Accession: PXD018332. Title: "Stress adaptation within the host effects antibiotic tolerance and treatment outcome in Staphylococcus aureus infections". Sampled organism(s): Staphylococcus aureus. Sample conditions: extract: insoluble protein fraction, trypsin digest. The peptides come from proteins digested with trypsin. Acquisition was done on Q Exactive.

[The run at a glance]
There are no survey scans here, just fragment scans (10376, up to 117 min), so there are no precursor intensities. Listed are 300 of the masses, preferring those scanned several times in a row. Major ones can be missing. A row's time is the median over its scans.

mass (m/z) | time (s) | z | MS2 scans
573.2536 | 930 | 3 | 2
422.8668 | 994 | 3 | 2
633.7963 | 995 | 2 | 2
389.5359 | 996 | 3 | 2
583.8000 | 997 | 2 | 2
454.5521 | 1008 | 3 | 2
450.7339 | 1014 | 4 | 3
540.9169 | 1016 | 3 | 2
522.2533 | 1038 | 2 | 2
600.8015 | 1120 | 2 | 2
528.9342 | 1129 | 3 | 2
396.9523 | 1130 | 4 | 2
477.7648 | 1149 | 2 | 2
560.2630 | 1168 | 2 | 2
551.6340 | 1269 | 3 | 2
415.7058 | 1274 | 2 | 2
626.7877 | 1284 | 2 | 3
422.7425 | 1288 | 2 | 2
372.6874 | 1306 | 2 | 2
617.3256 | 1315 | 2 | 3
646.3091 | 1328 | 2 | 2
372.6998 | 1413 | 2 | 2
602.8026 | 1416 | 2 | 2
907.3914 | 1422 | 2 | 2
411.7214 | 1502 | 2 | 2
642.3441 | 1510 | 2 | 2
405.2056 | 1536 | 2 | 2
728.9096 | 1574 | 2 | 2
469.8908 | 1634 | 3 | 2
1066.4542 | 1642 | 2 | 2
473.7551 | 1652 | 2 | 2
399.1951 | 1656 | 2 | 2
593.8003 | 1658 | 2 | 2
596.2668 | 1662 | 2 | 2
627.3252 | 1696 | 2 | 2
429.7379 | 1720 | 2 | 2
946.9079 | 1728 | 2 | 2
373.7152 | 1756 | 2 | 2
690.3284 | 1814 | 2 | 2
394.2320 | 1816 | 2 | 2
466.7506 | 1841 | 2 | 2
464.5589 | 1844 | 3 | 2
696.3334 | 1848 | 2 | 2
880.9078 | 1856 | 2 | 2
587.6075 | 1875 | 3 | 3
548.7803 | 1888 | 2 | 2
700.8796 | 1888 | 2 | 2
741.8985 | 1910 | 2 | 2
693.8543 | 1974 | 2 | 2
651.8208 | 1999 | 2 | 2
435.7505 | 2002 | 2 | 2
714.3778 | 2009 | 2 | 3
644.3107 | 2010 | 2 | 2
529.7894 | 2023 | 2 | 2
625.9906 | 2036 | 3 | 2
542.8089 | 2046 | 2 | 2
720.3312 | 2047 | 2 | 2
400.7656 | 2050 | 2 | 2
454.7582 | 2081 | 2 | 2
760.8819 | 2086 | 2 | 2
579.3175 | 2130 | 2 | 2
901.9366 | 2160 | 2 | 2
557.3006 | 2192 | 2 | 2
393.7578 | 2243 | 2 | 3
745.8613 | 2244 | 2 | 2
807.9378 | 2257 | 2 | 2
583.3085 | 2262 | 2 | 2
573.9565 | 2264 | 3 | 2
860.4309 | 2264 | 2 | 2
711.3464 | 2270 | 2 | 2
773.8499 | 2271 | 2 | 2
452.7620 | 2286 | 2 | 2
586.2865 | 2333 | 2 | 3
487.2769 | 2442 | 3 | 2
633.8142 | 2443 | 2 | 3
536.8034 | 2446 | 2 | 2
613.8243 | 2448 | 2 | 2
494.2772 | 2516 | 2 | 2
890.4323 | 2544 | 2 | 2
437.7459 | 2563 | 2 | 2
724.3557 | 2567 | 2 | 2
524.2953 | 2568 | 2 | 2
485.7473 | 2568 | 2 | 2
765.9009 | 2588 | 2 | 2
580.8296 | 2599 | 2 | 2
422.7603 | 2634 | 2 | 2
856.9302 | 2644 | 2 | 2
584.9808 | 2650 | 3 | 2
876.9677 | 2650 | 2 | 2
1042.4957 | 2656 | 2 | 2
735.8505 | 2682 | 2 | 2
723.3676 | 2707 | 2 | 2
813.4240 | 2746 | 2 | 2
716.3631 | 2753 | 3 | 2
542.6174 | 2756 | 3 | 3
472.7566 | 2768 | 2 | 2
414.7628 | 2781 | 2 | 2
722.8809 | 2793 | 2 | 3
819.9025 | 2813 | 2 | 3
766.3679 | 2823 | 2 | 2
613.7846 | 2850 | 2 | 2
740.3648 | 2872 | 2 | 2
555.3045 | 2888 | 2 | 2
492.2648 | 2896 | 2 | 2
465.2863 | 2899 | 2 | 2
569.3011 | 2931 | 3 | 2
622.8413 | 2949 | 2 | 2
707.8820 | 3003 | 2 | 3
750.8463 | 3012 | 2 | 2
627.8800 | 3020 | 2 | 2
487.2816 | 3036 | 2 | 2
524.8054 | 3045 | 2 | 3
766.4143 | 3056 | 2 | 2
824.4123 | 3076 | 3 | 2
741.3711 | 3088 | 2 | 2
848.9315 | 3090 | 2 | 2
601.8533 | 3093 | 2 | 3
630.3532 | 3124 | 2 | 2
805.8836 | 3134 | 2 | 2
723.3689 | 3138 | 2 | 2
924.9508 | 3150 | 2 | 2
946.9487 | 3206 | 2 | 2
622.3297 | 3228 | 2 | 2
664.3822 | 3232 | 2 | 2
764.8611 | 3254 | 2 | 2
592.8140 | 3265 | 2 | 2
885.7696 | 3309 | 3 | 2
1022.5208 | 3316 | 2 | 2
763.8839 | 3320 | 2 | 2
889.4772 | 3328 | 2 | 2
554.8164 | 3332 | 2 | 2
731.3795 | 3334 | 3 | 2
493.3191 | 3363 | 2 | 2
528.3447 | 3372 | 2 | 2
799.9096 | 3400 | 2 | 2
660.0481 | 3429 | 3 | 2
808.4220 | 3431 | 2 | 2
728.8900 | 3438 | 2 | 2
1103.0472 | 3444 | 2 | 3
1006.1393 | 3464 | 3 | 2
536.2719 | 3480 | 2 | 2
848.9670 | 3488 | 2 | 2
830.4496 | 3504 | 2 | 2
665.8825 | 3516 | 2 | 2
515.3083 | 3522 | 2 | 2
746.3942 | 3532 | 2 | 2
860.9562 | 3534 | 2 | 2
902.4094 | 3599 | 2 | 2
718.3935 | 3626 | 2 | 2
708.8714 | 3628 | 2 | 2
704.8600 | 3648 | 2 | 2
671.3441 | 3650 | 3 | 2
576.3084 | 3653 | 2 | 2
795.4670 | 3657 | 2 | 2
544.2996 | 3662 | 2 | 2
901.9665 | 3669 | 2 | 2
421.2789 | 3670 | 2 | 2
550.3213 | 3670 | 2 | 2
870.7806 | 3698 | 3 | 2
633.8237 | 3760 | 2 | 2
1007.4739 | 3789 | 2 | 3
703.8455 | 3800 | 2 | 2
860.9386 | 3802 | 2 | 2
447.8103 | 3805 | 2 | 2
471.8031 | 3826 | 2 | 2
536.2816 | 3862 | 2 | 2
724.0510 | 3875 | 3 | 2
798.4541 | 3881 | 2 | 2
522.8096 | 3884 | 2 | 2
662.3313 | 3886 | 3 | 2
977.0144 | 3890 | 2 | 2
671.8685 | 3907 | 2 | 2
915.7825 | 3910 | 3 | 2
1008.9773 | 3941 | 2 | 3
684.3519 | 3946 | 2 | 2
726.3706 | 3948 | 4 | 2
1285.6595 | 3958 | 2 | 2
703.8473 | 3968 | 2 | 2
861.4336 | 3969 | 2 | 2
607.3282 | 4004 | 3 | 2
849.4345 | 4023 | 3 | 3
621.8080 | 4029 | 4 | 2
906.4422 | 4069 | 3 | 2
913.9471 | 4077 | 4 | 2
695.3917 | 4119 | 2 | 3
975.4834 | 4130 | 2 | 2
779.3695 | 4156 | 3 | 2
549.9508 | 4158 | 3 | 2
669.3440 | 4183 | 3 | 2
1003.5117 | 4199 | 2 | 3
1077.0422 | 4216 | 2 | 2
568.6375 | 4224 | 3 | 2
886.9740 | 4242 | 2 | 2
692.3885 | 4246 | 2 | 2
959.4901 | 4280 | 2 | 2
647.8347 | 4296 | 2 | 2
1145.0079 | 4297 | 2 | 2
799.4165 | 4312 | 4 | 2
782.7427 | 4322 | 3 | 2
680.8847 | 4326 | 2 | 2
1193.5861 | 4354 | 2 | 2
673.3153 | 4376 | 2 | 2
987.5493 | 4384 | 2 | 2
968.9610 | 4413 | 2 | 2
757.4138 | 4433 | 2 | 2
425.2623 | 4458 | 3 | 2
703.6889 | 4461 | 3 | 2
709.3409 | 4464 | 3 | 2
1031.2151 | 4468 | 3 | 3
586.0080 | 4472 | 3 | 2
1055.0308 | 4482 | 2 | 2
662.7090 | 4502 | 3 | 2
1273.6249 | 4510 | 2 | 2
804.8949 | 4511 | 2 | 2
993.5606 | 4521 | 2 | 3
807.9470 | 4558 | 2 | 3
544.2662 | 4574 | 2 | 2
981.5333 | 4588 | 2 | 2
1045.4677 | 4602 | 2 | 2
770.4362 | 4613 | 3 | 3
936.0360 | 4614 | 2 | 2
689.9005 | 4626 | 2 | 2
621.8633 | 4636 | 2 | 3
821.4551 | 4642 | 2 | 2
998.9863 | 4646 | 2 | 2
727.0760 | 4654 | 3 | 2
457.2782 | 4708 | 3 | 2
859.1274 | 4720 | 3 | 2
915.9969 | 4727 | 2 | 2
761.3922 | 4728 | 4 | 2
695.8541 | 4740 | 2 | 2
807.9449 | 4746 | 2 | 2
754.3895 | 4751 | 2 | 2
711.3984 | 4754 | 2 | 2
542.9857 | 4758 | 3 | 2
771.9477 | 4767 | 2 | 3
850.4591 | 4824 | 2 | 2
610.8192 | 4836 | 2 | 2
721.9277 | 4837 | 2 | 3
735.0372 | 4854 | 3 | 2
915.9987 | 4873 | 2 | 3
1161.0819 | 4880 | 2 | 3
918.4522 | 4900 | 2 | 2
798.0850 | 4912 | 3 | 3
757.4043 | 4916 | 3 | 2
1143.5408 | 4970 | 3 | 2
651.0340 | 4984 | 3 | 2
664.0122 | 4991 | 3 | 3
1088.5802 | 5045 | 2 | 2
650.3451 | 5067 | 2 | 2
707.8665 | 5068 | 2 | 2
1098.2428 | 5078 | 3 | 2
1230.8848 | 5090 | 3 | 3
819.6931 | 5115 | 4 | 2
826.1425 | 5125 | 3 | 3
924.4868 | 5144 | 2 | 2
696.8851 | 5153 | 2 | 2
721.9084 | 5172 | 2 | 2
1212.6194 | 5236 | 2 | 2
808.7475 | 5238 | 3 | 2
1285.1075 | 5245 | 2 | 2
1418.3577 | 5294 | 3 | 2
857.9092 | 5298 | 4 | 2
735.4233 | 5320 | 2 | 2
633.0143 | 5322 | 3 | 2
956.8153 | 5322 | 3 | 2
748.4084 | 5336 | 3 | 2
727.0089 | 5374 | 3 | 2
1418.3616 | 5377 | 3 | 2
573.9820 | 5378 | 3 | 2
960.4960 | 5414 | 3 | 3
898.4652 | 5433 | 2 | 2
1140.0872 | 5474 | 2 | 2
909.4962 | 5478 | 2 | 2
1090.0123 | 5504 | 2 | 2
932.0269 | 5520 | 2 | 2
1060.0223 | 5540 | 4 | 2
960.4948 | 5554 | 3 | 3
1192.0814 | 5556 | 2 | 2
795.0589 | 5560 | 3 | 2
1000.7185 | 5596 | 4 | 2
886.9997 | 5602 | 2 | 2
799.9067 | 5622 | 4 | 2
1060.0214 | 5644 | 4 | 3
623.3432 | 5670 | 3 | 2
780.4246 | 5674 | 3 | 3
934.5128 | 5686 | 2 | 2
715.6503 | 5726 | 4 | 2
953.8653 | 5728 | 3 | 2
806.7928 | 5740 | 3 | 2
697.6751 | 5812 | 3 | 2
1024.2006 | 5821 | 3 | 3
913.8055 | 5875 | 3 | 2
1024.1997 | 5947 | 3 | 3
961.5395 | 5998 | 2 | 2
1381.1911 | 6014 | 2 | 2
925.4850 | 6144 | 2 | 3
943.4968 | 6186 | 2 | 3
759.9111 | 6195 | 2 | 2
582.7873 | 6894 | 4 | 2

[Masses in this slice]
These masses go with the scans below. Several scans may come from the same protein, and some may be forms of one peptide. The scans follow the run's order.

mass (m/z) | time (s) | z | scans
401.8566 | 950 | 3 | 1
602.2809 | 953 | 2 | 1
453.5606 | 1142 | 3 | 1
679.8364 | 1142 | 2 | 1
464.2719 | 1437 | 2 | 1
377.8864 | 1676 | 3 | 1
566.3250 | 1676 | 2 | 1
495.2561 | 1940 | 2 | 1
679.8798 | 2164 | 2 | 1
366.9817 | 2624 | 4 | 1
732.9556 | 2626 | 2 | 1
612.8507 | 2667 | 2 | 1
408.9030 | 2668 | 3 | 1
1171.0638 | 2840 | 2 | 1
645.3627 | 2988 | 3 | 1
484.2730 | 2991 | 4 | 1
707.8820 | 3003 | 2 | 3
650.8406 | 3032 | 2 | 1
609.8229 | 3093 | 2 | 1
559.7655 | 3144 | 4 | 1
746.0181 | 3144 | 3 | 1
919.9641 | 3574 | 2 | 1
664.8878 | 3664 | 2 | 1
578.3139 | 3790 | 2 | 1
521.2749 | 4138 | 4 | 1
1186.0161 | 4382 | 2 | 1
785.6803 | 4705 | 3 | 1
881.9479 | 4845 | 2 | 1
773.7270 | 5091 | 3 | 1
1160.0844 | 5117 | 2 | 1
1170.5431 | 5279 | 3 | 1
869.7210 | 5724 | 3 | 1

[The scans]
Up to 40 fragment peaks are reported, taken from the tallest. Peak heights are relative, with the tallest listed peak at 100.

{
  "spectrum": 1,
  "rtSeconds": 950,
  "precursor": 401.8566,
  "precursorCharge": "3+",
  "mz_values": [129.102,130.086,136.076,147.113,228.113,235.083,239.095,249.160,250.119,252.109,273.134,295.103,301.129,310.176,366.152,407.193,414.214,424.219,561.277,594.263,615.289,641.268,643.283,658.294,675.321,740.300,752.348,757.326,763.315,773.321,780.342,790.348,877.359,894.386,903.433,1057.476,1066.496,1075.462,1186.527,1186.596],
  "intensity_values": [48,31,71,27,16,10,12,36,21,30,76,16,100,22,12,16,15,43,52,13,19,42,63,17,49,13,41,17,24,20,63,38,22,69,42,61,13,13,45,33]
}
Best hit: HYLDNHNYK (high)
What each peak is:
129.102	y(1)-H2O
130.086	y(1)-NH3
136.076	immonium Y
147.113	y(1)
252.109	int. NH
273.134	a(2)
301.129	b(2)
310.176	y(2)
366.152	int. NHN
407.193	y(3)-NH3
414.214	b(3)
424.219	y(3)
561.277	y(4)
615.289	a(5)
643.283	b(5)
658.294	y(5)-NH3
675.321	y(5)
752.348	a(6)
763.315	b(6)-NH3
773.321	y(6)-NH3
780.342	b(6)
790.348	y(6)
877.359	b(7)-NH3
894.386	b(7)
903.433	y(7)
1066.496	y(8)

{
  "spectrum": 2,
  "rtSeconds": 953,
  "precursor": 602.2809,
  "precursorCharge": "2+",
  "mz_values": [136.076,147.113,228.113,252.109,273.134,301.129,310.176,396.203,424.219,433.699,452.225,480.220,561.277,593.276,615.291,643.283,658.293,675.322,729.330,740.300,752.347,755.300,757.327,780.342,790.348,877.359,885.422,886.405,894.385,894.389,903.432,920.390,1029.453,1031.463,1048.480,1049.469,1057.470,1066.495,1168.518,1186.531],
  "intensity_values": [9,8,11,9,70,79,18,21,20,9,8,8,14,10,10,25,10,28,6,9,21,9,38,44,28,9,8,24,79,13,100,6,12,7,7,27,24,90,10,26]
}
Same neutral mass as scan 1, in a different charge state and at about the same time. Shared peaks include scan 1's y(1), y(2), y(3), y(4), y(5), y(6), y(7) and y(8).
Best hit: HYLDNHNYK (high)
What each peak is:
136.076	immonium Y
147.113	y(1)
252.109	int. NH
273.134	a(2)
301.129	b(2)
310.176	y(2)
396.203	b(3)-H2O
424.219	y(3)
452.225	y(7)(2+)
480.220	int. LDNH
561.277	y(4)
593.276	p-H2O(2+)
615.291	a(5)
643.283	b(5)
658.293	y(5)-NH3
675.322	y(5)
752.347	a(6)
780.342	b(6)
790.348	y(6)
877.359	b(7)-NH3
885.422	y(7)-H2O
886.405	y(7)-NH3
894.385	b(7)
903.432	y(7)
1048.480	y(8)-H2O
1049.469	y(8)-NH3
1066.495	y(8)

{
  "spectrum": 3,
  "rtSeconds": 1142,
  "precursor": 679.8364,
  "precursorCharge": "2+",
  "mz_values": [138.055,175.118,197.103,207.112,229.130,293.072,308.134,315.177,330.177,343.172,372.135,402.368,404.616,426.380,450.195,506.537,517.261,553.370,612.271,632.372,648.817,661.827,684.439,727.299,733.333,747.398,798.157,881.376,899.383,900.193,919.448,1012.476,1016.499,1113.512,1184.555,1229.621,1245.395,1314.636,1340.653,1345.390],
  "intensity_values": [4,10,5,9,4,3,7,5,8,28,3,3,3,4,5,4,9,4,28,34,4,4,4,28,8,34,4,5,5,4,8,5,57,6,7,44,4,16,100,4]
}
Best hit: EGRPGDDATLTAR (high)
What each peak is:
175.118	y(1)
229.130	y(2)-NH3
315.177	a(3)
330.177	y(3)-NH3
343.172	b(3)
450.195	b(9)(2+)
612.271	b(6)
632.372	y(6)
727.299	b(7)
747.398	y(7)
881.376	b(9)-H2O
899.383	b(9)
919.448	y(9)
1012.476	b(10)
1016.499	y(10)
1113.512	b(11)
1184.555	b(12)
1229.621	y(12)

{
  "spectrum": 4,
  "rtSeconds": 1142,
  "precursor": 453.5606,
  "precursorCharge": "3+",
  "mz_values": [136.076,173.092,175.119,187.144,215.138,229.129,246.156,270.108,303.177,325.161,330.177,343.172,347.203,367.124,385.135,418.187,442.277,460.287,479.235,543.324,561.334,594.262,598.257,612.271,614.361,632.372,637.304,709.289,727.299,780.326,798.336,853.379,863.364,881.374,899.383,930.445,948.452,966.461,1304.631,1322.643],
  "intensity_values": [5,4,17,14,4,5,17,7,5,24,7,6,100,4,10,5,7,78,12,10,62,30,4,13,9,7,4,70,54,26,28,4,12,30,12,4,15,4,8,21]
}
The same neutral mass as scan 3, in a different charge state and at about the same time. The peaks in common include that scan's b(3), b(6), b(7), b(9), y(1) and y(6).
Best hit: EGRPGDDATLTAR (high)
What each peak is:
173.092	int. AT
175.119	y(1)
187.144	int. TL-CO
215.138	int. TL
229.129	y(2)-NH3
246.156	y(2)
270.108	int. PGD
325.161	b(3)-H2O
330.177	y(3)-NH3
343.172	b(3)
347.203	y(3)
385.135	int. PGDD
442.277	y(4)-H2O
460.287	y(4)
479.235	b(5)-H2O
543.324	y(5)-H2O
561.334	y(5)
594.262	b(6)-H2O
612.271	b(6)
614.361	y(6)-H2O
632.372	y(6)
709.289	b(7)-H2O
727.299	b(7)
780.326	b(8)-H2O
798.336	b(8)
881.374	b(9)-H2O
899.383	b(9)

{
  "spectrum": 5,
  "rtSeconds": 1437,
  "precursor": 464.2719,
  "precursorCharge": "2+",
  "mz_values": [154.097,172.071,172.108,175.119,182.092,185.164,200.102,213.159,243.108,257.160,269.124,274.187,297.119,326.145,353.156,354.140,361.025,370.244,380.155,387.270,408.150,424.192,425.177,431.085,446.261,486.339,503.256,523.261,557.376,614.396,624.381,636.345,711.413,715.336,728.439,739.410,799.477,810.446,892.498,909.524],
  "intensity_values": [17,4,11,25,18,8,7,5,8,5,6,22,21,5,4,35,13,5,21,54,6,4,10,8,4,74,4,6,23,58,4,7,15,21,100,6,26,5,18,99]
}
Best hit: QANGAVLVR (high)
What each peak is:
172.071	int. NG
172.108	a(2)
175.119	y(1)
182.092	b(2)-H2O
185.164	int. VL-CO
200.102	b(2)
213.159	int. VL
243.108	int. ANG
257.160	y(2)-NH3
274.187	y(2)
297.119	b(3)-NH3
353.156	b(4)-H2O
354.140	b(4)-NH3
370.244	y(3)-NH3
387.270	y(3)
424.192	b(5)-H2O
425.177	b(5)-NH3
486.339	y(4)
523.261	b(6)-H2O
557.376	y(5)
614.396	y(6)
636.345	b(7)-H2O
711.413	y(7)-NH3
728.439	y(7)
799.477	y(8)

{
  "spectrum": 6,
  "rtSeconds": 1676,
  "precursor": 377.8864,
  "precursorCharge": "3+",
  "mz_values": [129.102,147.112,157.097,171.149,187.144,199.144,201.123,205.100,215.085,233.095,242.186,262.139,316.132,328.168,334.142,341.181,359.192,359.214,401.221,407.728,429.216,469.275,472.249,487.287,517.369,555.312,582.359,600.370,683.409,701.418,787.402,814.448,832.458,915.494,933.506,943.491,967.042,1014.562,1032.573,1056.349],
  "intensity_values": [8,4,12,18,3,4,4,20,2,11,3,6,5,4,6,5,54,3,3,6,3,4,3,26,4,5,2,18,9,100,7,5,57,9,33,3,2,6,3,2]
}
Best hit: VVTMTIKPDK (high)
What each peak is:
129.102	y(1)-H2O
147.112	y(1)
171.149	a(2)
199.144	b(2)
201.123	int. VT
205.100	int. TM-CO
215.085	int. TM-H2O
233.095	int. TM
242.186	int. IK
262.139	y(2)
316.132	int. TMT-H2O
334.142	int. TMT
341.181	y(3)-H2O
359.192	y(3)
407.728	y(7)-H2O(2+)
469.275	y(4)-H2O
487.287	y(4)
582.359	y(5)-H2O
600.370	y(5)
683.409	y(6)-H2O
701.418	y(6)
814.448	y(7)-H2O
832.458	y(7)
915.494	y(8)-H2O
933.506	y(8)
1014.562	y(9)-H2O
1032.573	y(9)

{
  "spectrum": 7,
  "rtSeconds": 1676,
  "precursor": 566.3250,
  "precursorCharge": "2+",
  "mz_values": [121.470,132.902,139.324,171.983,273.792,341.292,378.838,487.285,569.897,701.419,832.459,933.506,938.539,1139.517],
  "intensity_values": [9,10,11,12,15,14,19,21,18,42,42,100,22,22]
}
Same neutral mass as scan 6, at another charge and at about the same time. Shared peaks include that scan's y(4), y(6), y(7) and y(8).
Best hit: VVTMTIKPDK (fairly high)
What each peak is:
487.285	y(4)
701.419	y(6)
832.459	y(7)
933.506	y(8)

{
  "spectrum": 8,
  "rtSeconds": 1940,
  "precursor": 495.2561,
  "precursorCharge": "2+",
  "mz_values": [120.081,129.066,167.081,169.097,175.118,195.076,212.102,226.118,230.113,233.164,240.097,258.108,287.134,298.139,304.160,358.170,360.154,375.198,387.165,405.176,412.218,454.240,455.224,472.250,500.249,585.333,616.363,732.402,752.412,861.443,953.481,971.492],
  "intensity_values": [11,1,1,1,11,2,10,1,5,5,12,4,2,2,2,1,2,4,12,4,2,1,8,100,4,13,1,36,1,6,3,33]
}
Best hit: QEFIPAER (high)
What each peak is:
120.081	immonium F
169.097	int. PA
175.118	y(1)
230.113	a(2)
240.097	b(2)-H2O
258.108	b(2)
287.134	y(2)-NH3
298.139	int. PAE
304.160	y(2)
358.170	y(3)-NH3
375.198	y(3)
387.165	b(3)-H2O
405.176	b(3)
454.240	y(4)-H2O
455.224	y(4)-NH3
472.250	y(4)
500.249	b(4)-H2O
585.333	y(5)
732.402	y(6)
861.443	y(7)

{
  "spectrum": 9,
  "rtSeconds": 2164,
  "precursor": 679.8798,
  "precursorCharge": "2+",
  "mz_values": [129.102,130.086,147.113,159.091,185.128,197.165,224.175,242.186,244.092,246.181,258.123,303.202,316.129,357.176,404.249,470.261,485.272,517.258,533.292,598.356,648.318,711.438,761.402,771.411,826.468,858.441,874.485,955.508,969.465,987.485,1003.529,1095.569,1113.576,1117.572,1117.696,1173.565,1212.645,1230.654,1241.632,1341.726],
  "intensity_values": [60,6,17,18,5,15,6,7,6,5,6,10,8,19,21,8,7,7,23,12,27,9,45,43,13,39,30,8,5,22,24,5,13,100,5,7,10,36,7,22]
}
Best hit: KINEIIDETGVK (high)
What each peak is:
129.102	y(1)-H2O
130.086	y(1)-NH3
147.113	y(1)
224.175	b(2)-H2O
242.186	b(2)
244.092	int. NE
246.181	y(2)
303.202	y(3)
357.176	int. INE
404.249	y(4)
470.261	int. INEI
485.272	b(4)
533.292	y(5)
598.356	b(5)
648.318	y(6)
711.438	b(6)
761.402	y(7)
826.468	b(7)
874.485	y(8)
955.508	b(8)
1003.529	y(9)
1095.569	b(10)-H2O
1113.576	b(10)
1117.572	y(10)
1212.645	b(11)
1230.654	y(11)

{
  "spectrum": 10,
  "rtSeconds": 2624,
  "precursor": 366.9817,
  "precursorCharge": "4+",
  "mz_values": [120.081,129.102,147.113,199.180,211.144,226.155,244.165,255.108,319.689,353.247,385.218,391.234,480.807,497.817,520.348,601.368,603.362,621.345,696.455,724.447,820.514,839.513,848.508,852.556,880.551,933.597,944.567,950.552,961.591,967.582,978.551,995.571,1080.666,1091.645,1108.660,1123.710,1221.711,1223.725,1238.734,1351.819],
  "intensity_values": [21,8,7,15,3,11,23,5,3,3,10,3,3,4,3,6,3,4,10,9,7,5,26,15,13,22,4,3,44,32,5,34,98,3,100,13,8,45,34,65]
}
Best hit: LIDRPIRPLFPK (high)
What each peak is:
120.081	immonium F
129.102	y(1)-H2O
147.113	y(1)
199.180	a(2)
226.155	y(2)-H2O
244.165	y(2)
385.218	int. IDR
391.234	y(3)
601.368	y(5)
724.447	int. PIRPLF
933.597	a(8)
944.567	b(8)-NH3
961.591	b(8)
1123.710	y(9)
1221.711	y(10)-NH3
1238.734	y(10)
1351.819	y(11)

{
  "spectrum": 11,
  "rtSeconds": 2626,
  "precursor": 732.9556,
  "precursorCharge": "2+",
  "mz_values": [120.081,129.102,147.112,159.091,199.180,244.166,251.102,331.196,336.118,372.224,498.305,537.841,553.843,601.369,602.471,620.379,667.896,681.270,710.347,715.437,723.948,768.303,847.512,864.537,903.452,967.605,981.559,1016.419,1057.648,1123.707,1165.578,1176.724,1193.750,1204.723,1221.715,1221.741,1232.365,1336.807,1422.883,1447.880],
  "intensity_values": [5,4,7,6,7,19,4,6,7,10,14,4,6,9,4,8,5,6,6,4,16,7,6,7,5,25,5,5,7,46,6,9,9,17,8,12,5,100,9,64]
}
The same neutral mass as scan 10, at another charge and at about the same time. Recurring here: scan 10's y(1), y(2), y(5) and y(9).
Best hit: LIDRPIRPLFPK (high)
What each peak is:
120.081	immonium F
129.102	y(1)-H2O
147.112	y(1)
199.180	a(2)
244.166	y(2)
498.305	b(4)
537.841	b(9)(2+)
553.843	y(9)-NH3(2+)
601.369	y(5)
667.896	y(11)-NH3(2+)
723.948	p-H2O(2+)
847.512	b(7)-NH3
864.537	b(7)
967.605	y(8)
1057.648	b(9)-NH3
1123.707	y(9)
1193.750	a(10)
1204.723	b(10)-NH3
1221.715	y(10)-NH3
1221.741	b(10)

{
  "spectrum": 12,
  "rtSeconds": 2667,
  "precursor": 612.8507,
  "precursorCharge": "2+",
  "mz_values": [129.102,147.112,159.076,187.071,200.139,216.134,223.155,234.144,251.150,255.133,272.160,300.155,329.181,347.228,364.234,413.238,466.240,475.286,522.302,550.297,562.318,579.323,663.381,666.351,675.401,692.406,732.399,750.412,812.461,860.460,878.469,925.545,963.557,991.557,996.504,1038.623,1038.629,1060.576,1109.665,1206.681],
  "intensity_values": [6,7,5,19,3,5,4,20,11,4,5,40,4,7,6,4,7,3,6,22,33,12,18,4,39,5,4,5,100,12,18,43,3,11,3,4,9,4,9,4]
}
Best hit: DALLHISQISK (high)
What each peak is:
129.102	y(1)-H2O
147.112	y(1)
159.076	a(2)
187.071	b(2)
216.134	y(2)-H2O
223.155	int. LH-CO
234.144	y(2)
251.150	int. LH
272.160	a(3)
300.155	b(3)
329.181	int. ISQ
347.228	y(3)
364.234	int. LLH
413.238	b(4)
466.240	int. HISQ
475.286	y(4)
522.302	a(5)
550.297	b(5)
562.318	y(5)
663.381	b(6)
675.401	y(6)
732.399	b(7)-H2O
750.412	b(7)
812.461	y(7)
860.460	b(8)-H2O
878.469	b(8)
925.545	y(8)
963.557	a(9)
991.557	b(9)
1038.629	y(9)
1060.576	b(10)-H2O
1109.665	y(10)

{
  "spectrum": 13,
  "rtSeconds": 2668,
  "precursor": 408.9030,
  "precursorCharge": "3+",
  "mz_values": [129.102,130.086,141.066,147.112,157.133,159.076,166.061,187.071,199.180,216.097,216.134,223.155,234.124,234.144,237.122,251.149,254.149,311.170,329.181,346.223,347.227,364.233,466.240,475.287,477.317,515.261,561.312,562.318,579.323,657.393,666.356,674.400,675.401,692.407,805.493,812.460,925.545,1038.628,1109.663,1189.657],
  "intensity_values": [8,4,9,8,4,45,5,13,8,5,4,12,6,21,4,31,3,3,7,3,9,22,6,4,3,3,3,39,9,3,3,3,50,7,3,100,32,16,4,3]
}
Same neutral mass as scan 12, at another charge and at about the same time. Recurring here: scan 12's y(3), y(4), y(5), y(6), y(7), y(8), y(9) and y(10).
Best hit: DALLHISQISK (high)
What each peak is:
129.102	y(1)-H2O
130.086	y(1)-NH3
147.112	y(1)
159.076	a(2)
187.071	b(2)
216.097	int. SQ
216.134	y(2)-H2O
223.155	int. LH-CO
234.144	y(2)
251.149	int. LH
311.170	int. ISQ-H2O
329.181	int. ISQ
347.227	y(3)
364.233	int. LLH
466.240	int. HISQ
475.287	y(4)
477.317	int. LLHI
562.318	y(5)
657.393	y(6)-H2O
675.401	y(6)
812.460	y(7)
925.545	y(8)
1038.628	y(9)
1109.663	y(10)

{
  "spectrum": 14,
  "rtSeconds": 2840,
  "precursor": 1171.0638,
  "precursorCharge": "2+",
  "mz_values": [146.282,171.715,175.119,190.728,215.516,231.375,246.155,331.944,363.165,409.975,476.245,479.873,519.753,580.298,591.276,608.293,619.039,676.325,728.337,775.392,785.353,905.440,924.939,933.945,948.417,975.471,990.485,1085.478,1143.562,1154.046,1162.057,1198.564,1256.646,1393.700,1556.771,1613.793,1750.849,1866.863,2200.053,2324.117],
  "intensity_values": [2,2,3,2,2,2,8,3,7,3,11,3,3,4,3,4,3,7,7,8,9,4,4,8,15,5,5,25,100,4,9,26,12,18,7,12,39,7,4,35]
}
Best hit: SFQIDHGYHIPAAEVAETEAR (high)
What each peak is:
175.119	y(1)
246.155	y(2)
363.165	b(3)
476.245	b(4)
591.276	b(5)
676.325	y(6)
728.337	b(6)
775.392	y(7)
785.353	b(7)
948.417	b(8)
975.471	y(9)
1085.478	b(9)
1143.562	y(11)
1162.057	p-H2O(2+)
1198.564	b(10)
1256.646	y(12)
1393.700	y(13)
1556.771	y(14)
1613.793	y(15)
1750.849	y(16)

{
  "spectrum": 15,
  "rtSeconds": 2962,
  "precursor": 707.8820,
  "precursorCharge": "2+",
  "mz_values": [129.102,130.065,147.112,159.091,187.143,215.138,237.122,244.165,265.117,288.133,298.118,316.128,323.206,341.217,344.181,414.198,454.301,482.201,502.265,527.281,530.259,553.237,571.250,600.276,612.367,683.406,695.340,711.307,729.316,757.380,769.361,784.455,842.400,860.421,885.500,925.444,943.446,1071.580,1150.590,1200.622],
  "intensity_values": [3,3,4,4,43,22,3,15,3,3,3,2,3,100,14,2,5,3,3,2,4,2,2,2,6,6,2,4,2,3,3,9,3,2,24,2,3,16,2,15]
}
Best hit: TLEWTTASAIPPK (high)
What each peak is:
129.102	y(1)-H2O
147.112	y(1)
159.091	immonium W
187.143	a(2)
215.138	b(2)
244.165	y(2)
288.133	int. WT
298.118	int. EW-H2O
316.128	int. EW
323.206	y(3)-H2O
341.217	y(3)
344.181	b(3)
454.301	y(4)
502.265	a(4)
530.259	b(4)
612.367	y(6)
683.406	y(7)
784.455	y(8)
885.500	y(9)
943.446	b(9)-H2O
1071.580	y(10)
1200.622	y(11)

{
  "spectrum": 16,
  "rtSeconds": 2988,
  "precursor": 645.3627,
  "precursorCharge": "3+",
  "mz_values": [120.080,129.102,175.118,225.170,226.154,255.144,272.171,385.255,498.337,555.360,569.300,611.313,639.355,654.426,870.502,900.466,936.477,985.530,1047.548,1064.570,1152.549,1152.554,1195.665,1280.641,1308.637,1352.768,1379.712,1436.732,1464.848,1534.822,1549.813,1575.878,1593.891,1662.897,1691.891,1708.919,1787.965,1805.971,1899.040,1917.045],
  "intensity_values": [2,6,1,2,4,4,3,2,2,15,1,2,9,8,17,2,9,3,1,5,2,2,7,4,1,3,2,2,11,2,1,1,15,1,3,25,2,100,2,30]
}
Best hit: KPDEIRPLDSEVGILPR (high)
What each peak is:
175.118	y(1)
226.154	b(2)
255.144	y(2)-NH3
272.171	y(2)
385.255	y(3)
498.337	y(4)
555.360	y(5)
611.313	int. PDEIR
639.355	p-H2O(3+)
654.426	y(6)
870.502	y(8)
985.530	y(9)
1047.548	b(9)-NH3
1064.570	b(9)
1195.665	y(11)
1280.641	b(11)
1379.712	b(12)
1436.732	b(13)
1464.848	y(13)
1549.813	b(14)
1575.878	y(14)-H2O
1593.891	y(14)
1662.897	b(15)
1691.891	y(15)-NH3
1708.919	y(15)
1787.965	y(16)-H2O
1805.971	y(16)

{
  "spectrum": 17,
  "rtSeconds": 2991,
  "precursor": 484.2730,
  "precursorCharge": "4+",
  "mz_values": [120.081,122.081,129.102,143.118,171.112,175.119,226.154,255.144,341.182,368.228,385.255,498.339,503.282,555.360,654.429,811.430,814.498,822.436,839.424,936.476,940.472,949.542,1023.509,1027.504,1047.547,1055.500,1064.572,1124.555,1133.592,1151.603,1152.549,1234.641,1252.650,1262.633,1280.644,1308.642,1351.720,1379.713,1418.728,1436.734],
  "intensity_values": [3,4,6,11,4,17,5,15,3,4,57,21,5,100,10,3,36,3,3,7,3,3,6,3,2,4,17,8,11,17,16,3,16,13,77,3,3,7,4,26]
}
The same neutral mass as scan 16, in a different charge state and at about the same time. Shared peaks include scan 16's b(11), b(12), b(13), y(1), y(3), y(4), y(5) and y(6).
Best hit: KPDEIRPLDSEVGILPR (high)
What each peak is:
143.118	int. GI-CO
171.112	int. GI
175.119	y(1)
226.154	b(2)
255.144	y(2)-NH3
341.182	b(3)
368.228	y(3)-NH3
385.255	y(3)
498.339	y(4)
555.360	y(5)
654.429	y(6)
949.542	b(8)
1047.547	b(9)-NH3
1064.572	b(9)
1133.592	b(10)-H2O
1151.603	b(10)
1252.650	a(11)
1262.633	b(11)-H2O
1280.644	b(11)
1351.720	a(12)
1379.713	b(12)
1418.728	b(13)-H2O
1436.734	b(13)

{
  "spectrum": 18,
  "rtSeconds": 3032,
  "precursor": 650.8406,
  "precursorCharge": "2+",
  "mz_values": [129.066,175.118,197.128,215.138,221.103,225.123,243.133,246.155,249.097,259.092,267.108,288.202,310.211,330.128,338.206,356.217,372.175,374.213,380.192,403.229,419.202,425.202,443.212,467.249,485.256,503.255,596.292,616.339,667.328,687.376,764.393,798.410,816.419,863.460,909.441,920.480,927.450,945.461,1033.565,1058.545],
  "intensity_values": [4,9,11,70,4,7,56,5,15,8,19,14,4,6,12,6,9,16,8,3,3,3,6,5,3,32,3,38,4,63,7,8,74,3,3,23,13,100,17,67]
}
Best hit: EIIEEALEQAR (high)
What each peak is:
175.118	y(1)
215.138	a(2)
225.123	b(2)-H2O
243.133	b(2)
246.155	y(2)
259.092	int. EE
330.128	int. EEA
338.206	b(3)-H2O
356.217	b(3)
372.175	int. IEE
374.213	y(3)
443.212	int. IEEA
467.249	b(4)-H2O
485.256	b(4)
503.255	y(4)
596.292	b(5)-H2O
616.339	y(5)
667.328	b(6)-H2O
687.376	y(6)
816.419	y(7)
945.461	y(8)
1058.545	y(9)

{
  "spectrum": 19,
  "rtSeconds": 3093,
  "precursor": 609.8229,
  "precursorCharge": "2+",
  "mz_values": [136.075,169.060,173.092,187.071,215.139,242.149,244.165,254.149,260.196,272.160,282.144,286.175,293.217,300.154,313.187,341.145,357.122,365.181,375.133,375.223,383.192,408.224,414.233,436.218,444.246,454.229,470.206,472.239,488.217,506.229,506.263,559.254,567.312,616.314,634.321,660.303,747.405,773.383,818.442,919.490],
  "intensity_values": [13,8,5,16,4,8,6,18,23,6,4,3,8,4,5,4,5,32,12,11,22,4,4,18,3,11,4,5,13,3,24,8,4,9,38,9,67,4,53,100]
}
Best hit: EGITAIQMDIK (high)
What each peak is:
169.060	b(2)-H2O
173.092	int. TA
187.071	b(2)
215.139	int. IT
242.149	int. IQ
260.196	y(2)
272.160	a(3)
282.144	b(3)-H2O
286.175	int. ITA
300.154	b(3)
313.187	int. AIQ
375.133	int. QMD
375.223	y(3)
383.192	b(4)-H2O
414.233	int. TAIQ
444.246	a(5)
454.229	b(5)-H2O
472.239	b(5)
488.217	int. IQMD
506.263	y(4)
567.312	b(6)-H2O
616.314	y(5)-H2O
634.321	y(5)
747.405	y(6)
818.442	y(7)
919.490	y(8)

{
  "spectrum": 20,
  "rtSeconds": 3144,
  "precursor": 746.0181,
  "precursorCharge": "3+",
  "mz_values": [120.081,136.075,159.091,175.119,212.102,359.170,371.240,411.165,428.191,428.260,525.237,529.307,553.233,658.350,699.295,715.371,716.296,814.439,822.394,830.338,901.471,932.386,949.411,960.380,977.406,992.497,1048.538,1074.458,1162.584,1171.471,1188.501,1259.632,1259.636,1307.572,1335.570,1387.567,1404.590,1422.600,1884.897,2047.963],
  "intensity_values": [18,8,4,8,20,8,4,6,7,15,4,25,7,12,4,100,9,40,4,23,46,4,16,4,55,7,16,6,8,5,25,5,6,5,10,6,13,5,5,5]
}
Best hit: FMHHYNFPNFSVGETGPVR (high)
What each peak is:
120.081	immonium F
136.075	immonium Y
175.119	y(1)
212.102	int. PN
359.170	int. NFP
371.240	y(3)
428.260	y(4)
525.237	a(4)
529.307	y(5)
553.233	b(4)
658.350	y(6)
715.371	y(7)
716.296	b(5)
814.439	y(8)
830.338	b(6)
901.471	y(9)
949.411	a(7)
960.380	b(7)-NH3
977.406	b(7)
1048.538	y(10)
1074.458	b(8)
1162.584	y(11)
1171.471	b(9)-NH3
1188.501	b(9)
1259.636	y(12)
1307.572	a(10)
1335.570	b(10)
1404.590	b(11)-H2O
1422.600	b(11)

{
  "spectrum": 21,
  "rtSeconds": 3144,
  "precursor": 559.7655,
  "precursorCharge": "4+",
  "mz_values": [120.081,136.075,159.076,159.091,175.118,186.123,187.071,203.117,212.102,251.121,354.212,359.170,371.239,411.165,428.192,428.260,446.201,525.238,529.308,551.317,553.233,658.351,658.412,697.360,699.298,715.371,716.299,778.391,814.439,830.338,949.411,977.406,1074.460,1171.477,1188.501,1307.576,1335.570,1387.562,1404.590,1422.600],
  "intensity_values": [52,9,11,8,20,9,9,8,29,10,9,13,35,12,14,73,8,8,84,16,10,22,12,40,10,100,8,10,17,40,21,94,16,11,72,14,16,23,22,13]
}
Same neutral mass as scan 20, at another charge and at about the same time. Recurring here: that scan's b(11), y(1), y(3), y(4), y(5), y(6), y(7) and y(8).
Best hit: FMHHYNFPNFSVGETGPVR (high)
What each peak is:
120.081	immonium F
136.075	immonium Y
159.076	int. TG
175.118	y(1)
186.123	y(3)(2+)
187.071	int. GE
212.102	int. PN
251.121	a(2)
354.212	y(3)-NH3
359.170	int. NFP
371.239	y(3)
428.260	y(4)
446.201	int. PNFS
525.238	a(4)
529.308	y(5)
553.233	b(4)
658.351	y(6)
697.360	y(7)-H2O
715.371	y(7)
716.299	b(5)
814.439	y(8)
830.338	b(6)
949.411	a(7)
977.406	b(7)
1074.460	b(8)
1171.477	b(9)-NH3
1188.501	b(9)
1307.576	a(10)
1335.570	b(10)
1404.590	b(11)-H2O
1422.600	b(11)

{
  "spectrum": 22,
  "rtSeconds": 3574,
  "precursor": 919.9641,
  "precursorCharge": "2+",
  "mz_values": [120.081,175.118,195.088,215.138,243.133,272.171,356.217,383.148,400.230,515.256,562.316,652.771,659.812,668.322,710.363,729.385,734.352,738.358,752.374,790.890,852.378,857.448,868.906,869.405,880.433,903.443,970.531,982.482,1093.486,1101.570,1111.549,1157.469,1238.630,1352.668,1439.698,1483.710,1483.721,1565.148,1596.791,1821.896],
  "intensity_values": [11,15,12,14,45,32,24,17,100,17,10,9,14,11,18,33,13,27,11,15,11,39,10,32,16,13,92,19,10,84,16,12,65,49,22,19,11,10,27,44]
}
Best hit: LEIMNHMLQTIDQPR (high)
What each peak is:
175.118	y(1)
215.138	a(2)
243.133	b(2)
272.171	y(2)
356.217	b(3)
383.148	int. MNH
400.230	y(3)
515.256	y(4)
668.322	y(11)-NH3(2+)
710.363	a(6)
729.385	y(6)
738.358	b(6)
852.378	b(7)-NH3
857.448	y(7)
869.405	b(7)
970.531	y(8)
982.482	b(8)
1101.570	y(9)
1238.630	y(10)
1352.668	y(11)
1439.698	b(12)
1483.710	y(12)
1596.791	y(13)

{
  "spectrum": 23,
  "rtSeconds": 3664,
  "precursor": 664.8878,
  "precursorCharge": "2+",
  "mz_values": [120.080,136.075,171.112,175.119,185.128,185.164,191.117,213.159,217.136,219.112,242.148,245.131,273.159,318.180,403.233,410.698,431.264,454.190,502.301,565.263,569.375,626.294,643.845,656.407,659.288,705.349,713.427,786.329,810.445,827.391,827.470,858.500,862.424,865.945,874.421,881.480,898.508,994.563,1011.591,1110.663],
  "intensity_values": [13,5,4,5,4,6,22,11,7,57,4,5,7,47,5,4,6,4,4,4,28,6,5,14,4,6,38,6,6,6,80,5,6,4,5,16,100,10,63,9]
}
Best hit: AFVLANGSPLLAR (high)
What each peak is:
120.080	immonium F
175.119	y(1)
185.128	int. LA
185.164	int. VL-CO
191.117	a(2)
213.159	int. VL
219.112	b(2)
318.180	b(3)
431.264	b(4)
502.301	b(5)
569.375	y(5)
656.407	y(6)
713.427	y(7)
810.445	y(8)-NH3
827.470	y(8)
881.480	y(9)-NH3
898.508	y(9)
994.563	y(10)-NH3
1011.591	y(10)
1110.663	y(11)

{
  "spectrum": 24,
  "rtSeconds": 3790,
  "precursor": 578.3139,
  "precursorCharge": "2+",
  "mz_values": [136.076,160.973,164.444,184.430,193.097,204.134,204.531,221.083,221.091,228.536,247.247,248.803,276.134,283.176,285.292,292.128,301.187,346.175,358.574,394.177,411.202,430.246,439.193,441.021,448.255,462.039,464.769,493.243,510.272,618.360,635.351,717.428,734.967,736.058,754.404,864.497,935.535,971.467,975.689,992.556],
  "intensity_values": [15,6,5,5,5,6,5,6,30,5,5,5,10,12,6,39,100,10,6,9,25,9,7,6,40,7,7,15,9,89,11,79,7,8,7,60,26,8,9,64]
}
Best hit: YGAFVGLFPGK (high)
What each peak is:
136.076	immonium Y
193.097	a(2)
204.134	y(2)
221.091	b(2)
276.134	int. GAF
283.176	y(3)-H2O
292.128	b(3)
301.187	y(3)
411.202	a(4)
430.246	y(4)-H2O
439.193	b(4)
448.255	y(4)
618.360	y(6)
717.428	y(7)
864.497	y(8)
935.535	y(9)
992.556	y(10)

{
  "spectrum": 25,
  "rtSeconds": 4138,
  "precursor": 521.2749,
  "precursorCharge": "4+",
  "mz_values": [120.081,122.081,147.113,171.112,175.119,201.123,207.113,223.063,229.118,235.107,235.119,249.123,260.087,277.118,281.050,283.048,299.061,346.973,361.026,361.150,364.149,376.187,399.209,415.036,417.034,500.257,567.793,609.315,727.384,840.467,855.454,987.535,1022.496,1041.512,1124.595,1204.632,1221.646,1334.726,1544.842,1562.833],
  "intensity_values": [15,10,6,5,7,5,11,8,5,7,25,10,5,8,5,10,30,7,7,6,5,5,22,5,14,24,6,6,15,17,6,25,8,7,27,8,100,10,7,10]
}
Best hit: IGDSFEVIPHFLNITSHR (high)
What each peak is:
120.081	immonium F
171.112	b(2)
175.119	y(1)
201.123	int. EV-CO
207.113	int. SF-CO
229.118	int. EV
235.107	int. SF
235.119	int. PH
249.123	int. FE-CO
260.087	int. GDS
277.118	int. FE
364.149	int. SFE
376.187	int. FEV
399.209	y(3)
500.257	y(4)
609.315	int. PHFLN
727.384	y(6)
840.467	y(7)
855.454	y(14)(2+)
987.535	y(8)
1124.595	y(9)
1221.646	y(10)
1334.726	y(11)
1544.842	y(13)-H2O
1562.833	y(13)

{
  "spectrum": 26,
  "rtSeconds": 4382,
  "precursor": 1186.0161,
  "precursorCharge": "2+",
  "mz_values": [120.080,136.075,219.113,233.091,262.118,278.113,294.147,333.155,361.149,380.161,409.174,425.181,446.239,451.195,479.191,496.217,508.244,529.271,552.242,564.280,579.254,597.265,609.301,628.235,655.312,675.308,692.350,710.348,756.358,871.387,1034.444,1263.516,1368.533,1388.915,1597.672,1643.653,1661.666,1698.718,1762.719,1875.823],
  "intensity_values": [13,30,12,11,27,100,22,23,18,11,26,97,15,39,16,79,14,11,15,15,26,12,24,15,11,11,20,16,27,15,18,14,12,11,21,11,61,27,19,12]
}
Best hit: YNFAITPDWNDYDTFVDM(+15.99)K (high)
What each peak is:
120.080	immonium F
136.075	immonium Y
219.113	int. FA
262.118	int. NF
278.113	b(2)
294.147	y(2)
333.155	int. NFA
409.174	y(3)
425.181	b(3)
446.239	int. NFAI
479.191	b(4)-NH3
496.217	b(4)
508.244	y(4)
609.301	b(5)
628.235	int. PDWND
655.312	y(5)
710.348	b(6)
756.358	y(6)
871.387	y(7)
1034.444	y(8)
1263.516	y(10)
1597.672	y(13)-CH4SO
1643.653	y(13)-H2O
1661.666	y(13)
1698.718	y(14)-CH4SO
1762.719	y(14)

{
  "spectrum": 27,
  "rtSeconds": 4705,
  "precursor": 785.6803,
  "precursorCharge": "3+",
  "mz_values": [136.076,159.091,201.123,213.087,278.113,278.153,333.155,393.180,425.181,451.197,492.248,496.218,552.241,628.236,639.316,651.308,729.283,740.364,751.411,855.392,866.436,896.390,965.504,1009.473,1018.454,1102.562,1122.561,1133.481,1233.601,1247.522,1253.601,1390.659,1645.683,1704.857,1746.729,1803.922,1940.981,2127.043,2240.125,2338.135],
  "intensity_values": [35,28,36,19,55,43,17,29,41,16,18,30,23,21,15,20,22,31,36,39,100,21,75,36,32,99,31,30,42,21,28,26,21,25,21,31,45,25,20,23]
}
Against scan 26, the neutral mass is about 16.00 Da lighter. The peaks in common include that scan's b(2), b(3) and b(4). Shifted by that mass: scan 26's y(2) to 278.153, y(3) to 393.180, y(4) to 492.248, y(5) to 639.316, y(6) to 740.364.
Best hit: YNFAITPDWNDYDTFVDMK (high)
What each peak is:
136.076	immonium Y
159.091	immonium W
278.113	b(2)
278.153	y(2)
333.155	int. NFA
393.180	y(3)
425.181	b(3)
492.248	y(4)
496.218	b(4)
628.236	int. PDWND
639.316	y(5)
740.364	y(6)
855.392	y(7)
1018.454	y(8)
1133.481	y(9)
1247.522	y(10)
1645.683	y(13)
1746.729	y(14)

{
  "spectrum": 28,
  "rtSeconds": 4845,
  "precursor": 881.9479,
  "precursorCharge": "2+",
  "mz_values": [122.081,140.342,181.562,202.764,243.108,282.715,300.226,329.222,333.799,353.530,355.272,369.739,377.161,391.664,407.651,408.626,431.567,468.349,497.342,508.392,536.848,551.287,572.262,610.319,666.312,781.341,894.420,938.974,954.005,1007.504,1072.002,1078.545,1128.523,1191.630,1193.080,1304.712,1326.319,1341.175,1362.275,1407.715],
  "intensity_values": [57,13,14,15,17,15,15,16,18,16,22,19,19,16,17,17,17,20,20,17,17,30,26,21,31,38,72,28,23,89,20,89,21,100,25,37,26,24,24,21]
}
Best hit: GNASEILALIDDTATMK (high)
What each peak is:
243.108	b(3)
551.287	y(5)
572.262	b(6)
666.312	y(6)
781.341	y(7)
894.420	y(8)
1007.504	y(9)
1078.545	y(10)
1191.630	y(11)
1304.712	y(12)

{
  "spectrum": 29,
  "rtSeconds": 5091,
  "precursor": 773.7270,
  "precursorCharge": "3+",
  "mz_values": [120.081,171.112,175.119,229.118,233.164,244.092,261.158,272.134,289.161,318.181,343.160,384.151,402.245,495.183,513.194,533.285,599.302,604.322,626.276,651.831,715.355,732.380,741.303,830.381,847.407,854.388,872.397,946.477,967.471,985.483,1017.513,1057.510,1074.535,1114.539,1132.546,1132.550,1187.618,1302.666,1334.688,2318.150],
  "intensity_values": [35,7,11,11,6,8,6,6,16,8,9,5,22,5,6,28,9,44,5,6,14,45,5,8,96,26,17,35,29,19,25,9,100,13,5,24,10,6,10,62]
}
Best hit: LDIEQDGTIFIGAVDQAMINR (high)
What each peak is:
120.081	immonium F
171.112	int. IG
175.119	y(1)
229.118	b(2)
233.164	int. IF-CO
244.092	int. QD
261.158	int. IF
272.134	y(2)-NH3
289.161	y(2)
318.181	int. FIG
343.160	int. VDQ
402.245	y(3)
533.285	y(4)
599.302	b(5)
604.322	y(5)
715.355	y(6)-NH3
732.380	y(6)
830.381	y(7)-NH3
847.407	y(7)
854.388	b(8)-H2O
872.397	b(8)
946.477	y(8)
967.471	b(9)-H2O
985.483	b(9)
1017.513	y(9)
1057.510	y(10)-NH3
1074.535	y(10)
1114.539	b(10)-H2O
1132.550	b(10)
1187.618	y(11)
1302.666	b(12)
1334.688	y(12)

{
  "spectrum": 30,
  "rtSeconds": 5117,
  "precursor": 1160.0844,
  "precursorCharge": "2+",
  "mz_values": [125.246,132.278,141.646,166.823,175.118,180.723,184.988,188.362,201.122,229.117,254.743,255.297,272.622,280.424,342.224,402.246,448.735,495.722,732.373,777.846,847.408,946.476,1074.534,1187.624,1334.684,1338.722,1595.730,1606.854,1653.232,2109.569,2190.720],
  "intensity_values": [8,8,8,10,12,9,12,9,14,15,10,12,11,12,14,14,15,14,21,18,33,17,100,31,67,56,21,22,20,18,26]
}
The same neutral mass as scan 29, in a different charge state and at about the same time. Shared peaks include scan 29's y(1), y(3), y(6), y(7), y(8), y(10), y(11) and y(12).
Best hit: LDIEQDGTIFIGAVDQAMINR (fairly high)
What each peak is:
175.118	y(1)
201.122	a(2)
229.117	b(2)
402.246	y(3)
732.373	y(6)
847.408	y(7)
946.476	y(8)
1074.534	y(10)
1187.624	y(11)
1334.684	y(12)

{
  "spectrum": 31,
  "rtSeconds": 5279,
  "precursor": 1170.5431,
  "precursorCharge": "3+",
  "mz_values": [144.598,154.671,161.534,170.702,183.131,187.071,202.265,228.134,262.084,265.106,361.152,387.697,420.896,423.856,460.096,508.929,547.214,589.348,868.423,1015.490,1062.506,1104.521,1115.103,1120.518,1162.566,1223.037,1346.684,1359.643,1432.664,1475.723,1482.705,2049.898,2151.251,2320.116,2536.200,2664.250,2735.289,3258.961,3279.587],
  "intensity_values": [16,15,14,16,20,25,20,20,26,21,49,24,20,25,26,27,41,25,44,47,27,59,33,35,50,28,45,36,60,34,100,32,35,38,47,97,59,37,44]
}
Best hit: DAVNM(+15.99)VEAGASEITEQEMLEAIFFGHEEIQR (fairly high)
What each peak is:
187.071	b(2)
262.084	int. NM(+15.99)
361.152	int. VNM(+15.99)
547.214	b(5)
868.423	y(7)
1015.490	y(8)
1162.566	y(9)
1346.684	y(11)
1359.643	y(24)-NH3(2+)
1432.664	y(25)(2+)
1475.723	y(12)
2320.116	y(19)
2536.200	y(21)
2664.250	y(23)
2735.289	y(24)

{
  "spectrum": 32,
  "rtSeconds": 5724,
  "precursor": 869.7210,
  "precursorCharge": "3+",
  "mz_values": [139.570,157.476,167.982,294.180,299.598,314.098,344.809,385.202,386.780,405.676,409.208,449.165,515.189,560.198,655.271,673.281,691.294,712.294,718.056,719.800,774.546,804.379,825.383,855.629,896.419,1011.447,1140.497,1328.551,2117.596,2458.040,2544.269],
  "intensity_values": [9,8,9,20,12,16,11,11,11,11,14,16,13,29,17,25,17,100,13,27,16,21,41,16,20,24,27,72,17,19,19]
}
Best hit: EDSYTILTDIQGMEDALGDMDFK (fairly high)
What each peak is:
294.180	y(2)
314.098	b(3)-H2O
409.208	y(3)
655.271	y(5)
691.294	b(6)-H2O
712.294	y(6)
719.800	y(13)-H2O(2+)
804.379	b(7)-H2O
825.383	y(7)
896.419	y(8)
1011.447	y(9)
1140.497	y(10)
1328.551	y(12)

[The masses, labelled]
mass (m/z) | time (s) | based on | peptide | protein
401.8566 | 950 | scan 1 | HYLDNHNYK | qoxB
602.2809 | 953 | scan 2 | HYLDNHNYK | qoxB
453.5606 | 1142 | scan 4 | EGRPGDDATLTAR | pnp
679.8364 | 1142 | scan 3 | EGRPGDDATLTAR | pnp
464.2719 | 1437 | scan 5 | QANGAVLVR | pnp
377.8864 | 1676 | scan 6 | VVTMTIKPDK | pnp
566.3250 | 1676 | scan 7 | VVTMTIKPDK | pnp
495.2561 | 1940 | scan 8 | QEFIPAER | pnp
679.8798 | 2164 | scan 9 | KINEIIDETGVK | pnp
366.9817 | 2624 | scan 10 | LIDRPIRPLFPK | pnp
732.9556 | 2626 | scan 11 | LIDRPIRPLFPK | pnp
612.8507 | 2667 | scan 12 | DALLHISQISK | pnp
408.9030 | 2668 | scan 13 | DALLHISQISK | pnp
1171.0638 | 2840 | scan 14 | SFQIDHGYHIPAAEVAETEAR | qoxB
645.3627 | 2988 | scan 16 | KPDEIRPLDSEVGILPR | pnp
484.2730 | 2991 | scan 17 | KPDEIRPLDSEVGILPR | pnp
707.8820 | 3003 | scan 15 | TLEWTTASAIPPK | qoxB
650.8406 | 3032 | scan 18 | EIIEEALEQAR | pnp
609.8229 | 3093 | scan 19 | EGITAIQMDIK | pnp
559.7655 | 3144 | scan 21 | FMHHYNFPNFSVGETGPVR | pnp
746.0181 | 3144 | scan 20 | FMHHYNFPNFSVGETGPVR | pnp
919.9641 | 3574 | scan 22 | LEIMNHMLQTIDQPR | pnp
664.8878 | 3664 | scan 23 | AFVLANGSPLLAR | thiM
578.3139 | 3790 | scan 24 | YGAFVGLFPGK | pnp
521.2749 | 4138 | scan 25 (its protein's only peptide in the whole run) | IGDSFEVIPHFLNITSHR | lspA (rests on one peptide)
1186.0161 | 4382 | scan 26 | YNFAITPDWNDYDTFVDM(+15.99)K | qoxB
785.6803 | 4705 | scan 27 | YNFAITPDWNDYDTFVDMK | qoxB
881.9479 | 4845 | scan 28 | GNASEILALIDDTATMK | thiM
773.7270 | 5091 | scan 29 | LDIEQDGTIFIGAVDQAMINR | pnp
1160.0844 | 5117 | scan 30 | LDIEQDGTIFIGAVDQAMINR | pnp
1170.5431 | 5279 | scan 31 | DAVNM(+15.99)VEAGASEITEQEMLEAIFFGHEEIQR | pnp
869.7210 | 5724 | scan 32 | EDSYTILTDIQGMEDALGDMDFK | pnp

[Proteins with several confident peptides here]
- Scans 1, 2, 14, 15, 26 and 27: 4 peptides of Probable quinol oxidase subunit 1 (qoxB, Q99V37). These scans cover residues 534-565, 570-578 and 626-646 of its 662 residues.
- Scans 3, 4, 5, 6, 7, 8, 9, 10, 11, 12, 13, 16, 17, 18, 19, 20, 21, 22, 24, 29, 30, 31 and 32: 16 peptides of Polyribonucleotide nucleotidyltransferase (pnp, Q99UJ8). These scans cover residues 27-35, 81-105, 184-214, 231-238, 324-340, 380-398, 476-498, 504-514, 521-531, 535-549, 559-568, 579-611 and 639-660 of its 698 residues.
- Scans 23 and 28: 2 peptides of Hydroxyethylthiazole kinase (thiM, A0AB37XSB2). These scans cover residues 116-132 and 172-184 of its 263 residues.